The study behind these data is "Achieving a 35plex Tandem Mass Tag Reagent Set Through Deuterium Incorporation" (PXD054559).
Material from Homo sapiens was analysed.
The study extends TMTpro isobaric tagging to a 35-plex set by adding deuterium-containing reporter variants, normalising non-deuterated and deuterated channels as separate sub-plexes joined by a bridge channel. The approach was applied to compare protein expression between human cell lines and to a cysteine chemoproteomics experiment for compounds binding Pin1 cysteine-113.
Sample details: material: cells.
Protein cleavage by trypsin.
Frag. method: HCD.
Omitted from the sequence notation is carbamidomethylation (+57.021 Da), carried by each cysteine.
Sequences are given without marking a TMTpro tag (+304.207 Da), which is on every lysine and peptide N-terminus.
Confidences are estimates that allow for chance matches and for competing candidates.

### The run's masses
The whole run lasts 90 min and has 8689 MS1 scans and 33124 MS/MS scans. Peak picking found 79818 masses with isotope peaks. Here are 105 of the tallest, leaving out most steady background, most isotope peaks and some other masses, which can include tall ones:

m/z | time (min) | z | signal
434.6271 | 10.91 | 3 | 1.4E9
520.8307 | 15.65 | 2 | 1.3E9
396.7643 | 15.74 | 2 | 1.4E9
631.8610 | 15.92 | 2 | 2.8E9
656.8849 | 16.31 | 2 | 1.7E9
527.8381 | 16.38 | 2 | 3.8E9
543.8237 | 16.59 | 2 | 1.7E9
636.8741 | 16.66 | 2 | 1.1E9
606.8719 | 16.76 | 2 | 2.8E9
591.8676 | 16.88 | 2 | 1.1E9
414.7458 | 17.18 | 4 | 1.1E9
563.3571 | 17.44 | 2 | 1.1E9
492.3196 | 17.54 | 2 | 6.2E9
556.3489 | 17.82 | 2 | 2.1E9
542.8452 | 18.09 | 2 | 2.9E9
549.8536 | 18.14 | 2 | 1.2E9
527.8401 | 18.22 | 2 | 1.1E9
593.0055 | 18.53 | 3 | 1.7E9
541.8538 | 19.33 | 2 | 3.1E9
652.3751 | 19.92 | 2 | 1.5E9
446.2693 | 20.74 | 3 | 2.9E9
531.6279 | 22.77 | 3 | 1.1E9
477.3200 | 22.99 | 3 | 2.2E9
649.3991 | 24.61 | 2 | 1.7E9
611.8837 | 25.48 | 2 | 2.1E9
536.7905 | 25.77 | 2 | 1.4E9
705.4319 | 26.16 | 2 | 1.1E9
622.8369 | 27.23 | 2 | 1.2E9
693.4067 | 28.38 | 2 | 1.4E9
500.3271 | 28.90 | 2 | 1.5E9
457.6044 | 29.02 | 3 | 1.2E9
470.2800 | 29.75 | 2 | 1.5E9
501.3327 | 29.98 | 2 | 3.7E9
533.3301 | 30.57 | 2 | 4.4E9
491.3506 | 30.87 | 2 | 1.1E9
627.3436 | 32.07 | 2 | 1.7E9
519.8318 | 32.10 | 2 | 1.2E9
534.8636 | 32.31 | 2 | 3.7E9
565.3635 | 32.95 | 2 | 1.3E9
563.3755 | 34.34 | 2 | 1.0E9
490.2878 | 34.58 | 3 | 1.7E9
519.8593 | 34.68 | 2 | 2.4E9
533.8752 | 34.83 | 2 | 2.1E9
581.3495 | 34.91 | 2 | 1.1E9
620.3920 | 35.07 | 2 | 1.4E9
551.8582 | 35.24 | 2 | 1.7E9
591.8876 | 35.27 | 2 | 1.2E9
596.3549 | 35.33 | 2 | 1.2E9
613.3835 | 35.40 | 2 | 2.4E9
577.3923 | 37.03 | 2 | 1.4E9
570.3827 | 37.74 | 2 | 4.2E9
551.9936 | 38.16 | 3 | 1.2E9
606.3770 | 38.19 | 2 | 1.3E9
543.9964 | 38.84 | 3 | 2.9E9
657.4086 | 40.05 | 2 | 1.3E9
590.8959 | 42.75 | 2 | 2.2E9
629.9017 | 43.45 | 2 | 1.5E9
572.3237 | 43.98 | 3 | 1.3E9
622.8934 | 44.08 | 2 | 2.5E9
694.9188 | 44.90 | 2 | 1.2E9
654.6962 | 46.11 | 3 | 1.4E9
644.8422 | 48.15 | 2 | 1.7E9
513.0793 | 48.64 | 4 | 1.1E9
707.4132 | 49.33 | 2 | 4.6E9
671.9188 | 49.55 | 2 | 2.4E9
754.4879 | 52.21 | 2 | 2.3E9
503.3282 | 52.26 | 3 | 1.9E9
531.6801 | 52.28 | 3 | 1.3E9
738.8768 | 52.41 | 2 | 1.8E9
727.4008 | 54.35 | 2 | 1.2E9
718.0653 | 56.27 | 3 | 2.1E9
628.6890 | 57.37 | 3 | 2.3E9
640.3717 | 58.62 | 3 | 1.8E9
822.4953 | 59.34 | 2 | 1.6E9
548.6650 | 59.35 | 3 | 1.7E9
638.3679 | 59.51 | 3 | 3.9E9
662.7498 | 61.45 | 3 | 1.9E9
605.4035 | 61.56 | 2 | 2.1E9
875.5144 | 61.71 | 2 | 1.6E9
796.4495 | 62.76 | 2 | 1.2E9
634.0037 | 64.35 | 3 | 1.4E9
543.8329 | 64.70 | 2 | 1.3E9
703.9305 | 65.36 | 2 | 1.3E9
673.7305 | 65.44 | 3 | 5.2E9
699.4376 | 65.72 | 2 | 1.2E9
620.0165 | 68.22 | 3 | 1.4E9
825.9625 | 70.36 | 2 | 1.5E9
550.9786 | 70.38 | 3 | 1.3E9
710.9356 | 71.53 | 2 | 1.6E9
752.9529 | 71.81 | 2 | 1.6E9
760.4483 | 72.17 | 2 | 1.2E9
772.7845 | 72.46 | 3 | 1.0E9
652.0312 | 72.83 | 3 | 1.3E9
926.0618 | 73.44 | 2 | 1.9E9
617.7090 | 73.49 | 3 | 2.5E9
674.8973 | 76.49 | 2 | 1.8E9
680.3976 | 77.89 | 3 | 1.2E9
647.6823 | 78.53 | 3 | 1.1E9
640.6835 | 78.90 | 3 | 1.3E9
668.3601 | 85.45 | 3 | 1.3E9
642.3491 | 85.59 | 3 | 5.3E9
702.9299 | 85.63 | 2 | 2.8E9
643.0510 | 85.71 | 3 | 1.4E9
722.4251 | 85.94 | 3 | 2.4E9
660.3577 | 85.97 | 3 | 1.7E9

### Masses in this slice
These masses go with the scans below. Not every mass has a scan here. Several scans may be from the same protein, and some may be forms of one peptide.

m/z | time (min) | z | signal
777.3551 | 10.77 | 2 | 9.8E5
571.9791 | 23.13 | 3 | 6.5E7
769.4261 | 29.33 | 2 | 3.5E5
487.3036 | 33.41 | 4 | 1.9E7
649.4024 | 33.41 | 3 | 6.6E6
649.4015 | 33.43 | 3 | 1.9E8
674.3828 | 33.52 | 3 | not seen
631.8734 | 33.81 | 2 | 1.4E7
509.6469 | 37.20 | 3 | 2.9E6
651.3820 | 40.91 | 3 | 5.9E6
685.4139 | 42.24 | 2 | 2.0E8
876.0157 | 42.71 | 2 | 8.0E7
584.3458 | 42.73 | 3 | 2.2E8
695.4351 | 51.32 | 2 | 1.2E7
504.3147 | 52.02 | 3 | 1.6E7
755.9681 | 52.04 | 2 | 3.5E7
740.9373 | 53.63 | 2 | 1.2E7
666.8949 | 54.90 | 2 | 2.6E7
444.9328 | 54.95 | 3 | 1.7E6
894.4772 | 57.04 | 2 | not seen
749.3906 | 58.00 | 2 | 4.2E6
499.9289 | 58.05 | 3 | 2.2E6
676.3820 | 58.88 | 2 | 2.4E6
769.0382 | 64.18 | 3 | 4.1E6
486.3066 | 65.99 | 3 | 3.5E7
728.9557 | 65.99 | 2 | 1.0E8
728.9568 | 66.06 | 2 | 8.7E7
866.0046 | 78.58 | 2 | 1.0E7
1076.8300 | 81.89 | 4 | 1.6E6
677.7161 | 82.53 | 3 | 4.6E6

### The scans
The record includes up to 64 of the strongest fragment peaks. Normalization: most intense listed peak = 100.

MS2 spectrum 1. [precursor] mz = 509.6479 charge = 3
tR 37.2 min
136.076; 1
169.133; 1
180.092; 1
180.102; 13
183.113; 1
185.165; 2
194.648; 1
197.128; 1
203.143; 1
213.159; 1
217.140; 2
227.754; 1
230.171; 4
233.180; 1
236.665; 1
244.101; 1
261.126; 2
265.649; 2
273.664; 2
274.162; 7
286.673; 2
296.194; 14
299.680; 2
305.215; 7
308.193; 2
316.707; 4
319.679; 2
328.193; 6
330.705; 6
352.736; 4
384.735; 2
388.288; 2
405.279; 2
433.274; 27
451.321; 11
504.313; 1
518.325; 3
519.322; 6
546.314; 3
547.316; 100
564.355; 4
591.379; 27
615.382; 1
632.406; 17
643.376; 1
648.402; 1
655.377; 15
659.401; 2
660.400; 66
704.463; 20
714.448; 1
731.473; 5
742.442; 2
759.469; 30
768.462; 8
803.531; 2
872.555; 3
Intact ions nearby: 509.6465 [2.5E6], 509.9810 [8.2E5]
Peak annotations: y_1 +K (451.32), y_3 +M(+15.99)G (655.38), y_3^2 (328.19), y_4 +I (768.46), y_4^2 (384.74), b_1 +Q (433.27), b_2 +N (547.32), b_3 +L (660.40), b_4 +V (759.47), b_5 +I (872.56), y_3-CH4SO (591.38), y_3-CH4SO^2 (296.19), y_3-NH3^2 (319.68), y_4-CH4SO (704.46), y_4-CH4SO^2 (352.74), y_5-CH4SO (803.53), b_3-NH3 (643.38), b_4-NH3 (742.44), a_1 (405.28), a_2 (519.32), a_3 (632.41), a_4 (731.47), int LV-CO (185.17), int LV (213.16), int IM(+15.99) (261.13), tag ion (305.22)
ID: QNLVIM(+15.99)GK
Est. probability: 99%
From: Dihydrofolate reductase (DHFR, P00374)

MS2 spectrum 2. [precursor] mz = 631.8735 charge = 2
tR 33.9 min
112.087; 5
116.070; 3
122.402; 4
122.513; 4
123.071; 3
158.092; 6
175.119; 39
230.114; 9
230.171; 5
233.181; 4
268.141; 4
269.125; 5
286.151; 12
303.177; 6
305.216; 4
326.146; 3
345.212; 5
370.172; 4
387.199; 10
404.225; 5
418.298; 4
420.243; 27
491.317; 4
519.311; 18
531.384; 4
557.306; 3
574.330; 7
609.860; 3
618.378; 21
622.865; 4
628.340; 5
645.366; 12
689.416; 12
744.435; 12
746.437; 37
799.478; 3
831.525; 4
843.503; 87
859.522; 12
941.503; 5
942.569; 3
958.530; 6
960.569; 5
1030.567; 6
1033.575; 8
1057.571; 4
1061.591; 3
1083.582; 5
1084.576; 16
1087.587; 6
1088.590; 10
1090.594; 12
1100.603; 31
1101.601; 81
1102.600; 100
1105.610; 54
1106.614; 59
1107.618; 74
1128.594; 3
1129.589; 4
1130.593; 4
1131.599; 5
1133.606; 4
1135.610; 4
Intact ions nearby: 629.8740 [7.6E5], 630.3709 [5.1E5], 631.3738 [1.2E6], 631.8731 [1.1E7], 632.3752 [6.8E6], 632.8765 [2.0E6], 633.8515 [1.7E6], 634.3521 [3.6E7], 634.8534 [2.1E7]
Peak annotations: y_1 +R (175.12), y_2 +Q (303.18), y_3 +T (404.23), y_5 +GL (574.33), y_6 +A (645.37), y_7 +V (744.44), y_8 +V (843.50), b_1 +D (420.24), b_2 +V (519.31), b_3 +V (618.38), b_4 +A (689.42), b_5 +G (746.44), b_6 +L (859.52), b_7 +T (960.57), y_1-NH3 (158.09), y_2-NH3 (286.15), y_3-NH3 (387.20), y_5-NH3 (557.31), y_6-NH3 (628.34), a_2 (491.32), a_6 (831.53), parent-H2O^2 (622.87), imm R-NH3 (112.09), tag ion (305.22)
ID: DVVAGLTQR
Est. probability: 99%
From: Rho guanine nucleotide exchange factor 11 (ARHGEF11, O15085)

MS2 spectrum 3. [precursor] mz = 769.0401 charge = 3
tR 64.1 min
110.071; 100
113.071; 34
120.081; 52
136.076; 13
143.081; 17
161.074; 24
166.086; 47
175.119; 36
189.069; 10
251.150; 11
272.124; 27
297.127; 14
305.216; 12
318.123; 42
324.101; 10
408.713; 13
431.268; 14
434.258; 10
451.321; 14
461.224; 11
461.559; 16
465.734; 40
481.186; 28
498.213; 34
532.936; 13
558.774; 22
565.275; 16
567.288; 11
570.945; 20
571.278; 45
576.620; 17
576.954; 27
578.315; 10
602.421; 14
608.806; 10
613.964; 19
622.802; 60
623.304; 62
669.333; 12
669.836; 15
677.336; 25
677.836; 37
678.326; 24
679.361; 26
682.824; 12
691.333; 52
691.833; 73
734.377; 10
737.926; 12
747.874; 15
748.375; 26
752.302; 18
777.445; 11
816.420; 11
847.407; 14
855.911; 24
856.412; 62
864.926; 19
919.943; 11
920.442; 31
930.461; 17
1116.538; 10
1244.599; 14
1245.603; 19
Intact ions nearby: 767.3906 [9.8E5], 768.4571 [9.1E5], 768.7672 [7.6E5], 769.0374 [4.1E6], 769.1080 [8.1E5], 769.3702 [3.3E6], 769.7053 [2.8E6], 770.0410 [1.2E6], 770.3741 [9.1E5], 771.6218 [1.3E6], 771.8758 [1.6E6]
Peak annotations: y_1 +F (166.09), y_2 +M (297.13), b_1 +E (434.26), b_3 +GS (578.32), b_4 +T (679.36), b_5 +H (816.42), b_5^2 (408.71), b_6 +N (930.46), b_6^2 (465.73), b_7 +W (1116.54), b_7^2 (558.77), b_8 +Q (1244.60), b_8^2 (622.80), b_9^2 +H (691.33), b_10^2 +I (747.87), b_12^2 +TD (855.91), b_13^2 +Q (919.94), b_9-NH3^2 (682.82), b_12-NH3^2 (847.41), imm H (110.07), imm F (120.08), tag ion (305.22), b_8^2 iso1 (623.30), b_9^2 iso1 (691.83), b_10^2 iso1 (748.38), b_8 iso1 (1245.60)
ID: EGSTHNWQHITDQIGMF
Est. probability: 99%
From: Aspartate aminotransferase, mitochondrial (GOT2, P00505)

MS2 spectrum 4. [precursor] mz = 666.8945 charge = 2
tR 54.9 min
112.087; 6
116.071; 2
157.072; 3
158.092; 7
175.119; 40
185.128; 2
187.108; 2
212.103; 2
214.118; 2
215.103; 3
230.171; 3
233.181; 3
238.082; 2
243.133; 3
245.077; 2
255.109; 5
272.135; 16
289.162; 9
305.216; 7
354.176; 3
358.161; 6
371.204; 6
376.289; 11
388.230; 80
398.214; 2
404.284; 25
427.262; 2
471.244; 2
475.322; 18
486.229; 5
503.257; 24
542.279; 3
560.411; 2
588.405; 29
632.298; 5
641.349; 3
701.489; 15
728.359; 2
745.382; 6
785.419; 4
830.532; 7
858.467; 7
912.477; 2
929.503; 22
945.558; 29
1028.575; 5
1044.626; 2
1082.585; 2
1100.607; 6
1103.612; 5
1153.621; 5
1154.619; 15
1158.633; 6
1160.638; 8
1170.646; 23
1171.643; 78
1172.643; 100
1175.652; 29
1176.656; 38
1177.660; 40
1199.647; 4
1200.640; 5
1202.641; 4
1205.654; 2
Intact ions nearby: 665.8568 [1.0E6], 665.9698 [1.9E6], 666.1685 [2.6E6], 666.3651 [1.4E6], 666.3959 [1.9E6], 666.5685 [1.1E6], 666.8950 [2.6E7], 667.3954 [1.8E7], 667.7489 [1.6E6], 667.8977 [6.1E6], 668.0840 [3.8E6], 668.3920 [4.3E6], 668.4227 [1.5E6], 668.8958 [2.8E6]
Peak annotations: y_1 +R (175.12), y_2 +N (289.16), y_3 +V (388.23), y_4 +D (503.26), y_5 +E (632.30), y_6 +L (745.38), y_7 +L (858.47), y_8 +A (929.50), b_1 +V (404.28), b_2 +A (475.32), b_3 +L (588.41), b_4 +L (701.49), b_5 +E (830.53), b_6 +D (945.56), b_7 +V (1044.63), y_1-NH3 (158.09), y_2-NH3 (272.14), y_3-NH3 (371.20), y_4-NH3 (486.23), y_6-NH3 (728.36), y_8-NH3 (912.48), a_1 (376.29), a_3 (560.41), int AL (185.13), int DV-CO (187.11), int VN (214.12), int DV (215.10), int LE (243.13), int ED (245.08), int LED (358.16), int LLED (471.24), imm R-NH3 (112.09), tag ion (305.22)
ID: VALLEDVNR
Est. probability: 99%
From: Unconventional myosin-IXb (MYO9B, Q13459)

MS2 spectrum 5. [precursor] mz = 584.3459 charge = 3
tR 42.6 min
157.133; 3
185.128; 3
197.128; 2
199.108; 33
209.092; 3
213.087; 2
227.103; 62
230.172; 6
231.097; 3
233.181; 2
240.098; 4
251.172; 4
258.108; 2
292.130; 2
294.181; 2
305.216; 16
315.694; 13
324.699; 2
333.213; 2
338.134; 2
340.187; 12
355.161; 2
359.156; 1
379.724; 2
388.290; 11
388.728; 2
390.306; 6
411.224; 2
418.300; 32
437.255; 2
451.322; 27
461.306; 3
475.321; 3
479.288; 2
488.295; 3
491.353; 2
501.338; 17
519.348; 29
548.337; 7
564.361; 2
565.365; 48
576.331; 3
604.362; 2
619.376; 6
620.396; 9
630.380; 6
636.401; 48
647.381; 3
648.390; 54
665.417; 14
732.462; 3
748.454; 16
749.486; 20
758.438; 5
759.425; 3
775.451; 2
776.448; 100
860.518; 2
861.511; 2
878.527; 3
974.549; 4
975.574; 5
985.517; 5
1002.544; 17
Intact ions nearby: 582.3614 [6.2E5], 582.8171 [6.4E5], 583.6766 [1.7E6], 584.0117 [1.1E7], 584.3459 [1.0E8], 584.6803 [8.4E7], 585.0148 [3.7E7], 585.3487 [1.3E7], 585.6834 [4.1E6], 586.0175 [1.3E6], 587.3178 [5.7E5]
Peak annotations: y_1 +K (451.32), y_2 +N (565.37), y_3 +A (636.40), y_4 +L (749.49), y_5 +E (878.53), y_6 +P (975.57), y_6^2 (488.30), b_1 +L (418.30), b_2 +T (519.35), b_3 +E (648.39), b_4 +Q (776.45), b_6 +PE (1002.54), y_2-NH3 (548.34), y_3-NH3 (619.38), y_4-NH3 (732.46), y_5-H2O (860.52), y_6-H2O^2 (479.29), b_2-H2O (501.34), b_3-H2O (630.38), b_4-H2O (758.44), b_4-NH3 (759.43), b_6-NH3 (985.52), a_1 (390.31), a_2 (491.35), a_3 (620.40), a_4 (748.45), a_6 (974.55), int LA-CO (157.13), int LA (185.13), int PE-CO (199.11), int PE-H2O (209.09), int TE-H2O (213.09), int PE (227.10), int TE (231.10), int EQ-H2O (240.10), int EQ (258.11), int PEL (340.19), int EQP (355.16), int TEQ (359.16), int PELA (411.22), tag ion (305.22)
ID: LTEQPELANK
Est. probability: 99%
From: Dihydrofolate reductase (DHFR, P00374)

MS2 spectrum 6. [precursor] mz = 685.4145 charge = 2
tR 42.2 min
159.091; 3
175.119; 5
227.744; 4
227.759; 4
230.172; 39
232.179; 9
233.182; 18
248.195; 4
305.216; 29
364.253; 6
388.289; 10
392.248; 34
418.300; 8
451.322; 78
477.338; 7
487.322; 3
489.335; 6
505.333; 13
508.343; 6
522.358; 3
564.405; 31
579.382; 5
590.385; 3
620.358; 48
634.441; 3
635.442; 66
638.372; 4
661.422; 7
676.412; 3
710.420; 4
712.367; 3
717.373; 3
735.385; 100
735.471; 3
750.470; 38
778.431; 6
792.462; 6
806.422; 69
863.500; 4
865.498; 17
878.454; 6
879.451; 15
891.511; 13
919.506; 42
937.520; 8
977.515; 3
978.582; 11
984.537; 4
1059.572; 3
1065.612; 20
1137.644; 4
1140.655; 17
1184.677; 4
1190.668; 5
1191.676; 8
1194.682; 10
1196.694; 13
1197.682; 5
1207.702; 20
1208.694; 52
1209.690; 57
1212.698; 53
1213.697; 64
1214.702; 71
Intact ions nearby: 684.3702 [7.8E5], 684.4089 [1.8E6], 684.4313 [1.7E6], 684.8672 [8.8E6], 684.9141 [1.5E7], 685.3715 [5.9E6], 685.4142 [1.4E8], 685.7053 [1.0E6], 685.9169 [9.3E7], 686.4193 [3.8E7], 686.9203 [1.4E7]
Peak annotations: y_1 +K (451.32), y_2 +L (564.41), y_3 +A (635.44), y_4 +D (750.47), y_5 +D (865.50), y_6 +L (978.58), b_1 +S (392.25), b_2 +L (505.33), b_3 +D (620.36), b_4 +D (735.39), b_5 +A (806.42), b_6 +L (919.51), b_2-H2O (487.32), b_4-H2O (717.37), a_1 (364.25), a_2 (477.34), a_5 (778.43), a_6 (891.51), parent-H2O^2 (676.41), tag ion (305.22)
ID: SLDDALK
Est. probability: 99%
From: Dihydrofolate reductase (DHFR, P00374) (or a close relative)

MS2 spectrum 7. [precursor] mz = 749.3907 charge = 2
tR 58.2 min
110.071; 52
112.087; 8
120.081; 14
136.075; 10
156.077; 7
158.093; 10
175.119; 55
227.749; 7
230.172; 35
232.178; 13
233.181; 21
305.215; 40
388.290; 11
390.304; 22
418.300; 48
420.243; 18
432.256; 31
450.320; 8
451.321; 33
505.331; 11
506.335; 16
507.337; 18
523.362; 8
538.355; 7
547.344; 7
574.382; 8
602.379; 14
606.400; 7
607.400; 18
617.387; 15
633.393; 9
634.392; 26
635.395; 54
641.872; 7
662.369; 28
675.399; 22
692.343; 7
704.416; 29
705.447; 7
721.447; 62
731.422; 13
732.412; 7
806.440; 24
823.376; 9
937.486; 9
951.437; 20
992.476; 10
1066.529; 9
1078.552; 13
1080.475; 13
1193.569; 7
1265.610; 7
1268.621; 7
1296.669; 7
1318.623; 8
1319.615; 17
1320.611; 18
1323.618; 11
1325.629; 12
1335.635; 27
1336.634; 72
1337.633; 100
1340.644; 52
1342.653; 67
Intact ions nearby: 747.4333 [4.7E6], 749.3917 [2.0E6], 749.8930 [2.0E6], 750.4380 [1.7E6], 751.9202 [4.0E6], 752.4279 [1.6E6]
Peak annotations: y_1 +R (175.12), y_4 +ASV (432.26), y_6 +ME (692.34), y_7 +M (823.38), y_8 +Q (951.44), y_9 +E (1080.48), b_1 +L (418.30), b_2 +E (547.34), b_3 +Q (675.40), b_4 +M (806.44), b_5 +M (937.49), b_6 +E (1066.53), y_1-NH3 (158.09), a_1 (390.30), imm R-NH3 (112.09), tag ion (305.22)
ID: LEQMMEASVR
Est. probability: 99%
From: Intermembrane lipid transfer protein VPS13C (VPS13C, Q709C8)

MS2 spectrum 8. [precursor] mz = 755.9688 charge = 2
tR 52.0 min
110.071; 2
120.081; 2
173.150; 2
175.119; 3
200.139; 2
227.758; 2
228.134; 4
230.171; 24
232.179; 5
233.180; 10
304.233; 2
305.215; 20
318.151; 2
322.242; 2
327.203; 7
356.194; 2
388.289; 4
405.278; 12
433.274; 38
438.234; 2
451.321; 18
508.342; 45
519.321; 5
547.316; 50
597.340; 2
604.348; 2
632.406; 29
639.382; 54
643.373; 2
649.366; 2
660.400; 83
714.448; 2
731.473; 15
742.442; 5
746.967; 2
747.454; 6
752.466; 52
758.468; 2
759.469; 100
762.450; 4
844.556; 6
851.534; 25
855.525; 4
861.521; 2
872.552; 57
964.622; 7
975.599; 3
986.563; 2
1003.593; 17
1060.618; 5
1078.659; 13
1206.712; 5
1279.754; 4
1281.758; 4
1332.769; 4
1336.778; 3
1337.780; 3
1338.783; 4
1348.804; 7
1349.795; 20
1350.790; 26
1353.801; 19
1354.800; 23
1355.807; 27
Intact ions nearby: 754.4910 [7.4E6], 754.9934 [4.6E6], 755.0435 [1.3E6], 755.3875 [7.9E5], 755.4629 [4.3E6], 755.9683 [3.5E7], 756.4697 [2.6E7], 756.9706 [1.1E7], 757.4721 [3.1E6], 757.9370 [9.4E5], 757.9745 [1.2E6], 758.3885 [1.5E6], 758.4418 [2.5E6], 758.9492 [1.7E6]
Against scan 1, the neutral mass is about 16.00 Da lighter. Shared peaks include scan 1's b_1, b_2, b_3, b_4, b_5 and y_1. Shifted by that mass: scan 1's y_3 to 639.38, y_4 to 752.47.
Peak annotations: y_1 +K (451.32), y_2 +G (508.34), y_3 +M (639.38), y_4 +I (752.47), y_5 +V (851.53), y_6 +L (964.62), y_7 +N (1078.66), b_1 +Q (433.27), b_2 +N (547.32), b_3 +L (660.40), b_4 +V (759.47), b_5 +I (872.55), b_6 +M (1003.59), b_7 +G (1060.62), b_3-NH3 (643.37), b_4-NH3 (742.44), b_5-NH3 (855.53), b_6-NH3 (986.56), a_1 (405.28), a_2 (519.32), a_3 (632.41), a_4 (731.47), a_5 (844.56), a_6 (975.60), parent-H2O^2 (746.97), parent-NH3^2 (747.45), int NL-CO (200.14), int NL (228.13), int NLV (327.20), tag ion (305.22)
ID: QNLVIMGK
Est. probability: 99%
From: Dihydrofolate reductase (DHFR, P00374)

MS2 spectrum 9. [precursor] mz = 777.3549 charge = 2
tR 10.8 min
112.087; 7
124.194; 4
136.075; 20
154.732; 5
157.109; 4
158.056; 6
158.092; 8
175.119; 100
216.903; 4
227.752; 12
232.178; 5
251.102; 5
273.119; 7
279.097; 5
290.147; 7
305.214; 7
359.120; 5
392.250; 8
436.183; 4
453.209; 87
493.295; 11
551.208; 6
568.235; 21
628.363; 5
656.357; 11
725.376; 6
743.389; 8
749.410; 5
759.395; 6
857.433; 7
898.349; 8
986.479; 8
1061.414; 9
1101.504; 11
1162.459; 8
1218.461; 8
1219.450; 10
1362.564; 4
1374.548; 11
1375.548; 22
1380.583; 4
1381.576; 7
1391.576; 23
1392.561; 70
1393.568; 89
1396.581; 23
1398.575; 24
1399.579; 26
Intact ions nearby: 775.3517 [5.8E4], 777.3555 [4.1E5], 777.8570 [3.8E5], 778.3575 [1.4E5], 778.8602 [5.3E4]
Peak annotations: y_1 +R (175.12), y_2 +D (290.15), y_3 +Y (453.21), y_4 +D (568.24), y_7 +SNE (898.35), y_8 +Y (1061.41), y_9 +T (1162.46), b_1 +S (392.25), b_2 +T (493.30), b_3 +Y (656.36), b_4 +S (743.39), b_5 +N (857.43), b_6 +E (986.48), b_7 +D (1101.50), y_1-H2O (157.11), y_1-NH3 (158.09), y_2-NH3 (273.12), y_3-NH3 (436.18), y_4-NH3 (551.21), b_4-H2O (725.38), b_9-NH3 (1362.56), a_3 (628.36), int YS (251.10), int DY (279.10), int NED (359.12), imm R-NH3 (112.09), imm Y (136.08), tag ion (305.21)
ID: STYSNEDYDR
Est. probability: 99%
From: Neurabin-2 (PPP1R9B, Q96SB3)

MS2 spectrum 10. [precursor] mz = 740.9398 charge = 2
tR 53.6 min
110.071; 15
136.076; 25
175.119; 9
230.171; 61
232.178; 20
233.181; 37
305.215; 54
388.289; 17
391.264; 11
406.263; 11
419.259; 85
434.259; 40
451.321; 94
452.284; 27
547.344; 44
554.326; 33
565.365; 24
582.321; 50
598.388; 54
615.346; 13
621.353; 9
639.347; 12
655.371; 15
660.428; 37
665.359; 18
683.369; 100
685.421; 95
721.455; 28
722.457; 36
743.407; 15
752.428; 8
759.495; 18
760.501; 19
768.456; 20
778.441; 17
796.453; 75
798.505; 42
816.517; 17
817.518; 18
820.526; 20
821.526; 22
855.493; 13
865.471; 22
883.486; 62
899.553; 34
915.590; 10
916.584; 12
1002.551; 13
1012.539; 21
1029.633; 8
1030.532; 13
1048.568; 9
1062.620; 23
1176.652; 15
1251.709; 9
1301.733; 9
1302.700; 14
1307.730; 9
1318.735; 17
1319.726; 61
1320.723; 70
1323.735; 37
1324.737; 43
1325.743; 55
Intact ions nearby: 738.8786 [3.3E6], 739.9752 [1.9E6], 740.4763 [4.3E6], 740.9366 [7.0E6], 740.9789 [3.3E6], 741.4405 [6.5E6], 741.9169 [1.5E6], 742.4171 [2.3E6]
Peak annotations: y_1 +K (451.32), y_2 +F (598.39), y_3 +S (685.42), y_4 +L (798.51), y_5 +T (899.55), y_6 +Y (1062.62), b_1 +N (419.26), b_2 +Y (582.32), b_3 +T (683.37), b_4 +L (796.45), b_5 +S (883.49), b_3-H2O (665.36), b_4-H2O (778.44), b_5-H2O (865.47), b_6-H2O (1012.54), a_1 (391.26), a_2 (554.33), a_3 (655.37), a_4 (768.46), a_5 (855.49), imm Y (136.08), tag ion (305.22)
ID: NYTLSFK
Est. probability: 99%
From: UPF0711 protein C18orf21 (C18orf21, Q32NC0)

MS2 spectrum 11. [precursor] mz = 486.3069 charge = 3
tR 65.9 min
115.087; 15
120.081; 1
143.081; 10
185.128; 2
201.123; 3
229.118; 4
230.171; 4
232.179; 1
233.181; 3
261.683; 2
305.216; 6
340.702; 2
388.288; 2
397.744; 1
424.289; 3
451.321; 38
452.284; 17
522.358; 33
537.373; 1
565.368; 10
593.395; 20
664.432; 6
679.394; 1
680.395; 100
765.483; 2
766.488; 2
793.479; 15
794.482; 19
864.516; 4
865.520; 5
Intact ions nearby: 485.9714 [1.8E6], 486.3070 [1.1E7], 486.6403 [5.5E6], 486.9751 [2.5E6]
Peak annotations: y_1 +K (451.32), y_2 +A (522.36), y_2^2 (261.68), y_3 +A (593.40), y_4 +A (664.43), b_1 +F (452.28), b_2 +I (565.37), b_3 +D (680.40), b_4 +I (793.48), b_5 +A (864.52), a_1 (424.29), a_2 (537.37), a_4 (765.48), int AA-CO (115.09), int AA (143.08), int IA (185.13), int ID-CO (201.12), int ID (229.12), imm F (120.08), tag ion (305.22)
ID: FIDIAAAK
Est. probability: 99%
From: DnaJ homolog subfamily C member 3 (DNAJC3, Q13217)

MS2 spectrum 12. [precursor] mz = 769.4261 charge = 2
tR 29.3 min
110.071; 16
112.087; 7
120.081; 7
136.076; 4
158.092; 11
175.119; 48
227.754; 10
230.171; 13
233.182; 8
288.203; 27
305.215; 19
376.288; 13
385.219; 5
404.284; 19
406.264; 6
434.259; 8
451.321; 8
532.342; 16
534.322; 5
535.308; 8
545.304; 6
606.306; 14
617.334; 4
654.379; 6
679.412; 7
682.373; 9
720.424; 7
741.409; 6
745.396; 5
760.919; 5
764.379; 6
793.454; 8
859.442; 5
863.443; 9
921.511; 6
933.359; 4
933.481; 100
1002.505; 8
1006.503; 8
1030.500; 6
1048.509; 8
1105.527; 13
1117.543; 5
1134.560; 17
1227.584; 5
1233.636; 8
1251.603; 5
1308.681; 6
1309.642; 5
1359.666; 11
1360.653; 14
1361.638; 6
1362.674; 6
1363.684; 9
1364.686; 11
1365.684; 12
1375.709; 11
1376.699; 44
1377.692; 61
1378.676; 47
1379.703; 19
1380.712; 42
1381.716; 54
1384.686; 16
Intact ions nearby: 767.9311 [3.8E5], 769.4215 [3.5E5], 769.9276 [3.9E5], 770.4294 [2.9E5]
Peak annotations: y_1 +R (175.12), y_2 +L (288.20), y_5 +NTN (617.33), y_6 +Q (745.40), y_7 +N (859.44), y_8 +F (1006.50), y_9 +Q (1134.56), b_1 +V (404.28), b_2 +Q (532.34), b_3 +F (679.41), b_4 +N (793.45), b_5 +Q (921.51), y_1-NH3 (158.09), y_3-NH3 (385.22), y_9-NH3 (1117.54), a_1 (376.29), imm R-NH3 (112.09), imm F (120.08), tag ion (305.22)
ID: VQFNQNTNLR
Est. probability: 99%
From: Breast cancer type 2 susceptibility protein (BRCA2, P51587)

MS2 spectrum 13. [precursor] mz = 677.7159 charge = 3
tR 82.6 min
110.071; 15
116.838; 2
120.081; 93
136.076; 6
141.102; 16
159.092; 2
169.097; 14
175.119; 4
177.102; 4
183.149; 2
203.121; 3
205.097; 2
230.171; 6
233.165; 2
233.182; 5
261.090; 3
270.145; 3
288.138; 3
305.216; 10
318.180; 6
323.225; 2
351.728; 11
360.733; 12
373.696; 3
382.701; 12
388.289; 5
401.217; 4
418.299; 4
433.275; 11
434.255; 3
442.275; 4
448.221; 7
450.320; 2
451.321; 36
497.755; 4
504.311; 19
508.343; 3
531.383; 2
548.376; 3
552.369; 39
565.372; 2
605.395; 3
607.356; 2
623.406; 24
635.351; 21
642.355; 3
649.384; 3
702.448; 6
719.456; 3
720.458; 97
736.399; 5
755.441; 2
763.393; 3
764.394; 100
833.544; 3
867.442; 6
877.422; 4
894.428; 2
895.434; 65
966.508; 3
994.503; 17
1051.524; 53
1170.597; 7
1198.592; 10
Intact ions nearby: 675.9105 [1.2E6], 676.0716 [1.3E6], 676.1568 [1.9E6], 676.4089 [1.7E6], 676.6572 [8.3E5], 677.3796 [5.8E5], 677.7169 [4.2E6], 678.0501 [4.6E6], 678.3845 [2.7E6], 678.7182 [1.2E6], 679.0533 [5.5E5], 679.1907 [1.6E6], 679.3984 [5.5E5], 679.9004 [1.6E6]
Peak annotations: y_1 +K (451.32), y_2 +T (552.37), y_3 +A (623.41), y_4 +P (720.46), y_4^2 (360.73), y_5 +L (833.54), b_1 +Q (433.28), b_2 +A (504.31), b_3 +M (635.35), b_4 +E (764.39), b_5 +M (895.43), b_6 +V (994.50), b_7 +G (1051.52), b_8 +F (1198.59), y_3-H2O (605.40), y_4-H2O (702.45), y_4-H2O^2 (351.73), b_5-H2O (877.42), a_3 (607.36), a_4 (736.40), a_5 (867.44), a_6 (966.51), a_8 (1170.60), int PA-CO (141.10), int PA (169.10), int GF-CO (177.10), int GF (205.10), int ME (261.09), int PAT (270.15), int MVG (288.14), int GFL (318.18), imm F (120.08), tag ion (305.22)
ID: QAMEMVGFLPATK
Est. probability: 99%
From: Unconventional myosin-IXb (MYO9B, Q13459)

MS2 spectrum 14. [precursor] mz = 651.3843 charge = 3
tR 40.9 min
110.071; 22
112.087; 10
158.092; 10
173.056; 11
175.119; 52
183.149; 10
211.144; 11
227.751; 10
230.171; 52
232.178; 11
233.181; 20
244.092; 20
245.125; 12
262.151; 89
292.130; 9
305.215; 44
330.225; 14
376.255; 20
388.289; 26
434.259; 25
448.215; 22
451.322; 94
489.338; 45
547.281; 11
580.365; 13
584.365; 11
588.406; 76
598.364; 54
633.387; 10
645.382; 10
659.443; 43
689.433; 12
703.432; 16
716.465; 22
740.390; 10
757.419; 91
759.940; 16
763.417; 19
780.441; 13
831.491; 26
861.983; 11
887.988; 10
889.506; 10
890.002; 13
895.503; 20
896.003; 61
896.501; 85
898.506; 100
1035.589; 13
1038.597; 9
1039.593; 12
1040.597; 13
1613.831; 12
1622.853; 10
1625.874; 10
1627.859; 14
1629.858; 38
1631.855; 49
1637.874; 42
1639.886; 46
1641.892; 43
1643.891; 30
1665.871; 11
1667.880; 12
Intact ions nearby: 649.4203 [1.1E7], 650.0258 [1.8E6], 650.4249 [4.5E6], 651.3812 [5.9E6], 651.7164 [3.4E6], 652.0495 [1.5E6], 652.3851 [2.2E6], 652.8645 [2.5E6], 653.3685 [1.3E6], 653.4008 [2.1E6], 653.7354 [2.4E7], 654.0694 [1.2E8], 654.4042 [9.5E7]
Peak annotations: y_1 +R (175.12), y_2 +S (262.15), y_4 +GE (448.22), y_5 +V (547.28), y_7 +PL (757.42), y_11^2 (759.94), b_1 +E (434.26), b_4 +SEL (763.42), b_5^2 +K (598.36), b_7^2 +PL (703.43), b_11^2 (889.51), y_1-NH3 (158.09), y_2-NH3 (245.13), y_7-NH3 (740.39), parent-H2O^3 (645.38), imm R-NH3 (112.09), tag ion (305.22), b_11^2 iso1 (890.00)
ID: ESELKPLVGESR
Est. probability: 99%
From: Intermembrane lipid transfer protein VPS13C (VPS13C, Q709C8)

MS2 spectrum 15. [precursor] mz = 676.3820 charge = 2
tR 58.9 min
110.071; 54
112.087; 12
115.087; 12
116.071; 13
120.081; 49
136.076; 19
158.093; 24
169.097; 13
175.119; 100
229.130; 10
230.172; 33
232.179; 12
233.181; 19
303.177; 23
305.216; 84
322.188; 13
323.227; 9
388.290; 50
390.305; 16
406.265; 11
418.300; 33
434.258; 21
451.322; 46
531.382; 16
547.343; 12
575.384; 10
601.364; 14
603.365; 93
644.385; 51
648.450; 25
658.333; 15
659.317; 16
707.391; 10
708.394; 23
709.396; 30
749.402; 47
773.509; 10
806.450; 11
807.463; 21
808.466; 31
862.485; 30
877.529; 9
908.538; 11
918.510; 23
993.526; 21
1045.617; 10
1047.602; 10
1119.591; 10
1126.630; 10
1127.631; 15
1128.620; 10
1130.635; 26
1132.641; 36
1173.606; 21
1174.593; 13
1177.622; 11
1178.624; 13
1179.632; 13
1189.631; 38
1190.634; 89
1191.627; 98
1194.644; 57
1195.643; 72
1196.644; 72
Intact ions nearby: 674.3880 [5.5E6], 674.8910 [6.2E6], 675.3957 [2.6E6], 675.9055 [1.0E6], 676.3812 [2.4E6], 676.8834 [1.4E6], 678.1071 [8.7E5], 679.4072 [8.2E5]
Peak annotations: y_1 +R (175.12), y_5 (603.37), y_8 +ISD (918.51), b_1 +E (434.26), b_2 +I (547.34), b_4 +SD (749.40), b_5 +L (862.49), b_6 +M (993.53), y_1-NH3 (158.09), y_2-NH3 (229.13), a_1 (406.27), imm R-NH3 (112.09), tag ion (305.22)
ID: EISDLMLAR
Est. probability: 99%
From: Rho guanine nucleotide exchange factor 11 (ARHGEF11, O15085)

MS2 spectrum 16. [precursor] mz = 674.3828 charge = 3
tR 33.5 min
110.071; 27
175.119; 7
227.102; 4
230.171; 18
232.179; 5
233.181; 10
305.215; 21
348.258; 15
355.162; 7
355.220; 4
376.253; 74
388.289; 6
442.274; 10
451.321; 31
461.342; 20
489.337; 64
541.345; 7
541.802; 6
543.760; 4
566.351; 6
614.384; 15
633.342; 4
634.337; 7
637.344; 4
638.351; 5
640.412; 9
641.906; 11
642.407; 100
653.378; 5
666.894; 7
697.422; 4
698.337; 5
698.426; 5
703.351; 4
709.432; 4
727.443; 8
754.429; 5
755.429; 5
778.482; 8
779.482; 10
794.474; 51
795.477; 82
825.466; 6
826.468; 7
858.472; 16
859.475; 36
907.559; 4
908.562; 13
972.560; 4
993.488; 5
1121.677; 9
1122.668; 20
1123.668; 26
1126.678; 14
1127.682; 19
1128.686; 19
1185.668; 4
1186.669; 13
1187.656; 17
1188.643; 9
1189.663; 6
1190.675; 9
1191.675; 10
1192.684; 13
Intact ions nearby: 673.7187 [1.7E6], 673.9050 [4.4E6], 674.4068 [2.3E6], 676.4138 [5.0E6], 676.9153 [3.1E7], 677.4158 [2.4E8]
Peak annotations: y_1 +K (451.32), y_2 +D (566.35), y_3 +S (653.38), y_4 +T (754.43), y_5 +A (825.47), b_1 +H (442.27), b_2 +V (541.35), b_3 +V (640.41), b_4 +S (727.44), b_4-H2O (709.43), b_4-H2O^2 (355.22), imm H (110.07), tag ion (305.22), y_4 iso1 (755.43), y_5 iso1 (826.47)
ID: HVVSPEQ(+0.98)IATSDK picked at isotope +1
Est. probability: 60%
Other candidates: HVVSPEQIATSDK picked at isotope +2 (prob. 30%)
From: Zinc finger protein 644 (ZNF644, Q9H582)

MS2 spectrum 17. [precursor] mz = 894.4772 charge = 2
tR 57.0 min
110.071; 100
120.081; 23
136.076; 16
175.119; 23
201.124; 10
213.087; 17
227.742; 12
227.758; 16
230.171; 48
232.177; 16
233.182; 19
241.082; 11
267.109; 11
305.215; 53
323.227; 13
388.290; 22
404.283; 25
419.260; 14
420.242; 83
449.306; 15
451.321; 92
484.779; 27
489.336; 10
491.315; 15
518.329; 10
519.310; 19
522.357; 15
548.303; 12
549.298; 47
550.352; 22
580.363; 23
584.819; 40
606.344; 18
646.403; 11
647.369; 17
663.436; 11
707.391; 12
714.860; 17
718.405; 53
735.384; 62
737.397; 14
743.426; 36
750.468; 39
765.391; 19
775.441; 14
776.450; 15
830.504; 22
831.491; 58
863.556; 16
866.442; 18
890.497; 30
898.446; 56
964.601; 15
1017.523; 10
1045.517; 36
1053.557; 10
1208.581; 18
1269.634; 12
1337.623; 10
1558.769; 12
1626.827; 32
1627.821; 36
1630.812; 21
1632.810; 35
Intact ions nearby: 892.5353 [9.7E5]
Peak annotations: y_1 +K (451.32), y_2 +E (580.36), y_3 +Y (743.43), y_4 +F (890.50), y_5 +Y (1053.56), y_7 +SE (1269.63), b_1 +D (420.24), b_2 +V (519.31), b_3 +S (606.34), b_4 +E (735.38), b_5 +Y (898.45), b_6 +F (1045.52), b_7 +Y (1208.58), b_8 +E (1337.62), a_2 (491.32), a_4 (707.39), a_6 (1017.52), imm F (120.08), imm Y (136.08), tag ion (305.22)
ID: DVSEYFYEK
Est. probability: 90%
From: Centrosome-associated protein 350 (CEP350, Q5VT06)

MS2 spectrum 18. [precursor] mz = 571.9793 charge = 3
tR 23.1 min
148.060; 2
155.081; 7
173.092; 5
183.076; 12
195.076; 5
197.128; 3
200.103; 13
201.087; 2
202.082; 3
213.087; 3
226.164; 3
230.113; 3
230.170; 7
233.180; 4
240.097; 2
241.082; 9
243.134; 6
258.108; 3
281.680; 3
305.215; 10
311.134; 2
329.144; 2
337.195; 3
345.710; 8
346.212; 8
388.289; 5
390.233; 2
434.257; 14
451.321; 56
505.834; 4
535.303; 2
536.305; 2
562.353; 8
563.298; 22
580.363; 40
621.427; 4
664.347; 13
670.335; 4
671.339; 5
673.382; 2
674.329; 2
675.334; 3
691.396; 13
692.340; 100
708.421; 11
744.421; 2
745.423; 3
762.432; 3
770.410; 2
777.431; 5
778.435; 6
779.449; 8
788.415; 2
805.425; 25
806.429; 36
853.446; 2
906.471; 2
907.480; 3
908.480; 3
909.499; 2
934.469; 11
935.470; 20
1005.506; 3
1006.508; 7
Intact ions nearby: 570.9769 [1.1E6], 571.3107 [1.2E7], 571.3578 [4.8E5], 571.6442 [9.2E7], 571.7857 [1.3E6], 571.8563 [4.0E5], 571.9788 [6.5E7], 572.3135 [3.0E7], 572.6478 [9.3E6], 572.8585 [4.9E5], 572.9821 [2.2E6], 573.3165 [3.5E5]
Peak annotations: y_1 +K (451.32), y_1^2 (226.16), y_2 +E (580.36), y_3 +Q (708.42), y_4^2 +A (390.23), b_1 +E (434.26), b_2 +E (563.30), b_3 +E (692.34), b_4 +I (805.43), b_5 +E (934.47), b_6 +A (1005.51), y_2-H2O (562.35), y_2-H2O^2 (281.68), y_3-NH3 (691.40), y_3-H2O^2 (345.71), y_4-NH3 (762.43), b_3-H2O (674.33), a_2 (535.30), a_3 (664.35), a_4 (777.43), a_5 (906.47), int EA-CO (173.09), int EA-H2O (183.08), int AQ (200.10), int EA (201.09), int QE-CO (230.11), int QE-H2O (240.10), int EI (243.13), int QE (258.11), int EAQ-H2O (311.13), int EAQ (329.14), tag ion (305.22), y_3-H2O^2 iso1 (346.21), a_2 iso1 (536.31), b_3-H2O iso1 (675.33), a_4 iso1 (778.44), b_4 iso1 (806.43), a_5 iso1 (907.48), a_5 iso2 (908.48), b_5 iso1 (935.47), b_6 iso1 (1006.51)
ID: EEEIEAQEK picked at isotope +1
Est. probability: 90%
Other candidates: TERDESSGPK (prob. 5%)
From: DnaJ homolog subfamily C member 8 (DNAJC8, O75937)

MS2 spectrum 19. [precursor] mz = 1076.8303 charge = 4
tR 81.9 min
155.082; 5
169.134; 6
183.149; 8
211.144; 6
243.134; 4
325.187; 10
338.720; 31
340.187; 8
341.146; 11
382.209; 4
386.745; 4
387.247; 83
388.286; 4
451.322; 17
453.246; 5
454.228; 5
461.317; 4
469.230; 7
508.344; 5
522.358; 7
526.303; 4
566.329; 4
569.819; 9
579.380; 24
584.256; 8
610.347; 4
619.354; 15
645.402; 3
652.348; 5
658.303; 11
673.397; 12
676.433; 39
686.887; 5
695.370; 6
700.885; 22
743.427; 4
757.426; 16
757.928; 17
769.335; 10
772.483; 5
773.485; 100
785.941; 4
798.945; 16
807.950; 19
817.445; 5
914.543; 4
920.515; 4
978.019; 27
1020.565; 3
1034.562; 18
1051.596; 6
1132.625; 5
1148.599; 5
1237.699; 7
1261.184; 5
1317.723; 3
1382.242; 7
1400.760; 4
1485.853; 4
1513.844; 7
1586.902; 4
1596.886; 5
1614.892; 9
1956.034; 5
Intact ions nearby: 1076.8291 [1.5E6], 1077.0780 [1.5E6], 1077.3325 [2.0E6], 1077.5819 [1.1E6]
Peak annotations: y_1 +K (451.32), y_2 +A (522.36), y_3 +G (579.38), y_4 +P (676.43), y_4^2 (338.72), y_5 +P (773.49), y_5^2 (387.25), b_1 +R (461.32), b_3 +PD (673.40), b_5 +QI (914.54), b_6 +H (1051.60), b_6^2 (526.30), b_7^2 +S (569.82), b_8 +V (1237.70), b_8^2 (619.35), b_9 +Y (1400.76), b_9^2 (700.89), b_10 +I (1513.84), b_10^2 (757.43), b_11 +T (1614.89), b_11^2 (807.95), b_14^2 +PGA (920.52), b_15^2 +D (978.02), b_15^3 (652.35), b_16^2 +L (1034.56), b_18^2 +PV (1132.63), b_8-H2O^2 (610.35), b_11-H2O (1596.89), b_11-H2O^2 (798.95), a_3 (645.40), a_10 (1485.85), a_11 (1586.90), int PG (155.08), int LP-CO (183.15), int LP (211.14), int LE (243.13), int PVQ (325.19), int LEP (340.19), int PDQ (341.15), int PVQG (382.21), int PVQGA (453.25), int PDQI (454.23), int EPLE (469.23), int PVQGAL (566.33), int PLEED (584.26), b_10^2 iso1 (757.93)
ID: RPDQIHSVYITPGADLPVQGALEPLEEDGQPPGAK picked at isotope +1
Est. probability: 50%
Other candidates: RPDQIHSVYITPGADLPVQ(+0.98)GALEPLEEDGQPPGAK (prob. 45%)
From: Unconventional myosin-IXb (MYO9B, Q13459)

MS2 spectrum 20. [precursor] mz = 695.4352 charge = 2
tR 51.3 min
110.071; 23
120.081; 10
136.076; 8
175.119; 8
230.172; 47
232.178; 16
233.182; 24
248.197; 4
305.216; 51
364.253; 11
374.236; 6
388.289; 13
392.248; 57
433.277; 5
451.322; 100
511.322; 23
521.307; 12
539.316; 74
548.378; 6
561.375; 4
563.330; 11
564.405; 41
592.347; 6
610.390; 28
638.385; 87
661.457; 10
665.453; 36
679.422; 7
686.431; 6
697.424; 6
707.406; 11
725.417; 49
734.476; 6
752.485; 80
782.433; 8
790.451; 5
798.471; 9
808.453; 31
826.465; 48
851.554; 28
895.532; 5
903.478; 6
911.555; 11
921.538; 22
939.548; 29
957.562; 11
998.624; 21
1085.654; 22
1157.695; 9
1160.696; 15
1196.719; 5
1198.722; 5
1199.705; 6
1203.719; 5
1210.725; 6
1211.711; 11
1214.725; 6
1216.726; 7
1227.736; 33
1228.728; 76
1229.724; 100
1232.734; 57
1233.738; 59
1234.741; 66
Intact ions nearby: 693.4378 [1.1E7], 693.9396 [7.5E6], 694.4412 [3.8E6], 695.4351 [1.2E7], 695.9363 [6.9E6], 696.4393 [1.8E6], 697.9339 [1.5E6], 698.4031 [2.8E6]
Peak annotations: y_1 +K (451.32), y_2 +L (564.41), y_3 +T (665.45), y_4 +S (752.49), y_5 +V (851.55), y_6 +F (998.62), b_1 +S (392.25), b_2 +F (539.32), b_3 +V (638.39), b_4 +S (725.42), b_5 +T (826.47), b_6 +L (939.55), y_4-H2O (734.48), b_2-H2O (521.31), b_4-H2O (707.41), b_5-H2O (808.45), b_6-H2O (921.54), a_1 (364.25), a_2 (511.32), a_3 (610.39), a_4 (697.42), a_5 (798.47), a_6 (911.56), parent-H2O^2 (686.43), imm F (120.08), tag ion (305.22)
ID: SFVSTLK
Est. probability: 99%
From: UPF0711 protein C18orf21 (C18orf21, Q32NC0)

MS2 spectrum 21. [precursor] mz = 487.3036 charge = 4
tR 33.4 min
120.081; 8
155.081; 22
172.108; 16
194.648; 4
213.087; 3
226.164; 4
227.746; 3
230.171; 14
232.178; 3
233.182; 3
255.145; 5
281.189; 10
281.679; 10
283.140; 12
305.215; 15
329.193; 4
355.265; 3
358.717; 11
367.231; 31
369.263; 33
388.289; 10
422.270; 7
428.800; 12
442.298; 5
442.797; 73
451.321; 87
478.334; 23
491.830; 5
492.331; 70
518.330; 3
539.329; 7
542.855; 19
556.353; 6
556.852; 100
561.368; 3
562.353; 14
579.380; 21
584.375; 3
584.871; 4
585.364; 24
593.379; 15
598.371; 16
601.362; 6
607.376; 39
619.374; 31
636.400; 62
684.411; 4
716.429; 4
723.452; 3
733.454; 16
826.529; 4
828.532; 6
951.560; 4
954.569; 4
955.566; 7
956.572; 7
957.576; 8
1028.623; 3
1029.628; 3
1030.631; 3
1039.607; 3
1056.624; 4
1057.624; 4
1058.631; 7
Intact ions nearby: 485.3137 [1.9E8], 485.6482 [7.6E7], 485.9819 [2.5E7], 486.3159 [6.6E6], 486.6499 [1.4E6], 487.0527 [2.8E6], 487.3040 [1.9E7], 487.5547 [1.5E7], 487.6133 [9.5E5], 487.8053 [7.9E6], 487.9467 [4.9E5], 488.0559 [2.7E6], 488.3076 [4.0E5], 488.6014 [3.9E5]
Peak annotations: y_1 +K (451.32), y_1^2 (226.16), y_2 +Q (579.38), y_3 +G (636.40), y_4 +P (733.45), y_4^2 (367.23), b_1^2 +K (369.26), b_2^2 +F (442.80), b_3^2 +V (492.33), b_4^2 +E (556.85), b_5^2 +T (607.38), b_7^2 +PG (684.41), y_2-H2O (561.37), y_2-NH3 (562.35), y_2-NH3^2 (281.68), y_3-NH3 (619.37), y_4-NH3 (716.43), y_4-NH3^2 (358.72), b_5-H2O^2 (598.37), int PG (155.08), int PGQ (283.14), imm F (120.08), tag ion (305.22)
ID: KFVETPGQK
Est. probability: 99%
From: Lupus La protein (SSB, P05455)

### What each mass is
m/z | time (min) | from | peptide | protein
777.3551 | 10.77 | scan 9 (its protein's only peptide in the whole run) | STYSNEDYDR | PPP1R9B (rests on one peptide)
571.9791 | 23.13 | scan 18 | EEEIEAQEK picked at isotope +1 | DNAJC8
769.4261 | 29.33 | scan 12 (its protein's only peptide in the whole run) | VQFNQNTNLR | BRCA2 (rests on one peptide)
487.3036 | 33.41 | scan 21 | KFVETPGQK | SSB
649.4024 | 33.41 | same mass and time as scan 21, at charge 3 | KFVETPGQK | SSB
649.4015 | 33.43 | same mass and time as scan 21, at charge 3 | KFVETPGQK | SSB
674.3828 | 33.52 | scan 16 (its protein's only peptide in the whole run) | HVVSPEQ(+0.98)IATSDK picked at isotope +1 (uncertain) | ZNF644 (rests on one peptide)
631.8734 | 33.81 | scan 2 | DVVAGLTQR | ARHGEF11
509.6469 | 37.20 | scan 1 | QNLVIM(+15.99)GK | DHFR
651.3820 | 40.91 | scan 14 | ESELKPLVGESR | VPS13C
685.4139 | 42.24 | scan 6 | SLDDALK | DHFR (or a close relative)
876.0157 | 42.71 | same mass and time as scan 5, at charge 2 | LTEQPELANK | DHFR
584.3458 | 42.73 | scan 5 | LTEQPELANK | DHFR
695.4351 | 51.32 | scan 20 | SFVSTLK | C18orf21
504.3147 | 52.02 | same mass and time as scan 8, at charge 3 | QNLVIMGK | DHFR
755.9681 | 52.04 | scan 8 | QNLVIMGK | DHFR
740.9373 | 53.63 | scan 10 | NYTLSFK | C18orf21
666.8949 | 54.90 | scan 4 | VALLEDVNR | MYO9B
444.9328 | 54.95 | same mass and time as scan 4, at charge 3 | VALLEDVNR | MYO9B
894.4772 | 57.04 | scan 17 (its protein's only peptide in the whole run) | DVSEYFYEK | CEP350 (rests on one peptide)
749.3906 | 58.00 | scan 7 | LEQMMEASVR | VPS13C
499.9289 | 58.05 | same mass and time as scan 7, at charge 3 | LEQMMEASVR | VPS13C
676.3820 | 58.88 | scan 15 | EISDLMLAR | ARHGEF11
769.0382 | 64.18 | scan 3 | EGSTHNWQHITDQIGMF | GOT2
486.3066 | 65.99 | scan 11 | FIDIAAAK | DNAJC3
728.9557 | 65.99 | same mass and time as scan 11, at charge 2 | FIDIAAAK | DNAJC3
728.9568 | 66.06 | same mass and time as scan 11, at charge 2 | FIDIAAAK | DNAJC3
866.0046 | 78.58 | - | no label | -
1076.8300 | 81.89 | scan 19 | RPDQIHSVYITPGADLPVQGALEPLEEDGQPPGAK picked at isotope +1 (uncertain) | MYO9B
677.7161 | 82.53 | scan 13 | QAMEMVGFLPATK | MYO9B

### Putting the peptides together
- Scans 1, 5, 6 and 8: 3 peptides of Dihydrofolate reductase (DHFR, P00374). These scans cover residues 48-55 and 93-109 of its 187 residues. 1 of the peptides could also come from a close relative.
- Scans 2 and 15: 2 peptides of Rho guanine nucleotide exchange factor 11 (ARHGEF11, O15085). These scans cover residues 723-731 and 808-816 of its 1522 residues.
- Scans 4, 13 and 19: 3 peptides of Unconventional myosin-IXb (MYO9B, Q13459). These scans cover residues 386-398, 1832-1840 and 2103-2137 of its 2157 residues.
- Scans 7 and 14: 2 peptides of Intermembrane lipid transfer protein VPS13C (VPS13C, Q709C8). These scans cover residues 1569-1580 and 2143-2152 of its 3753 residues.
- Scans 10 and 20: 2 peptides of UPF0711 protein C18orf21 (C18orf21, Q32NC0). These scans cover residues 79-85 and 119-125 of its 220 residues.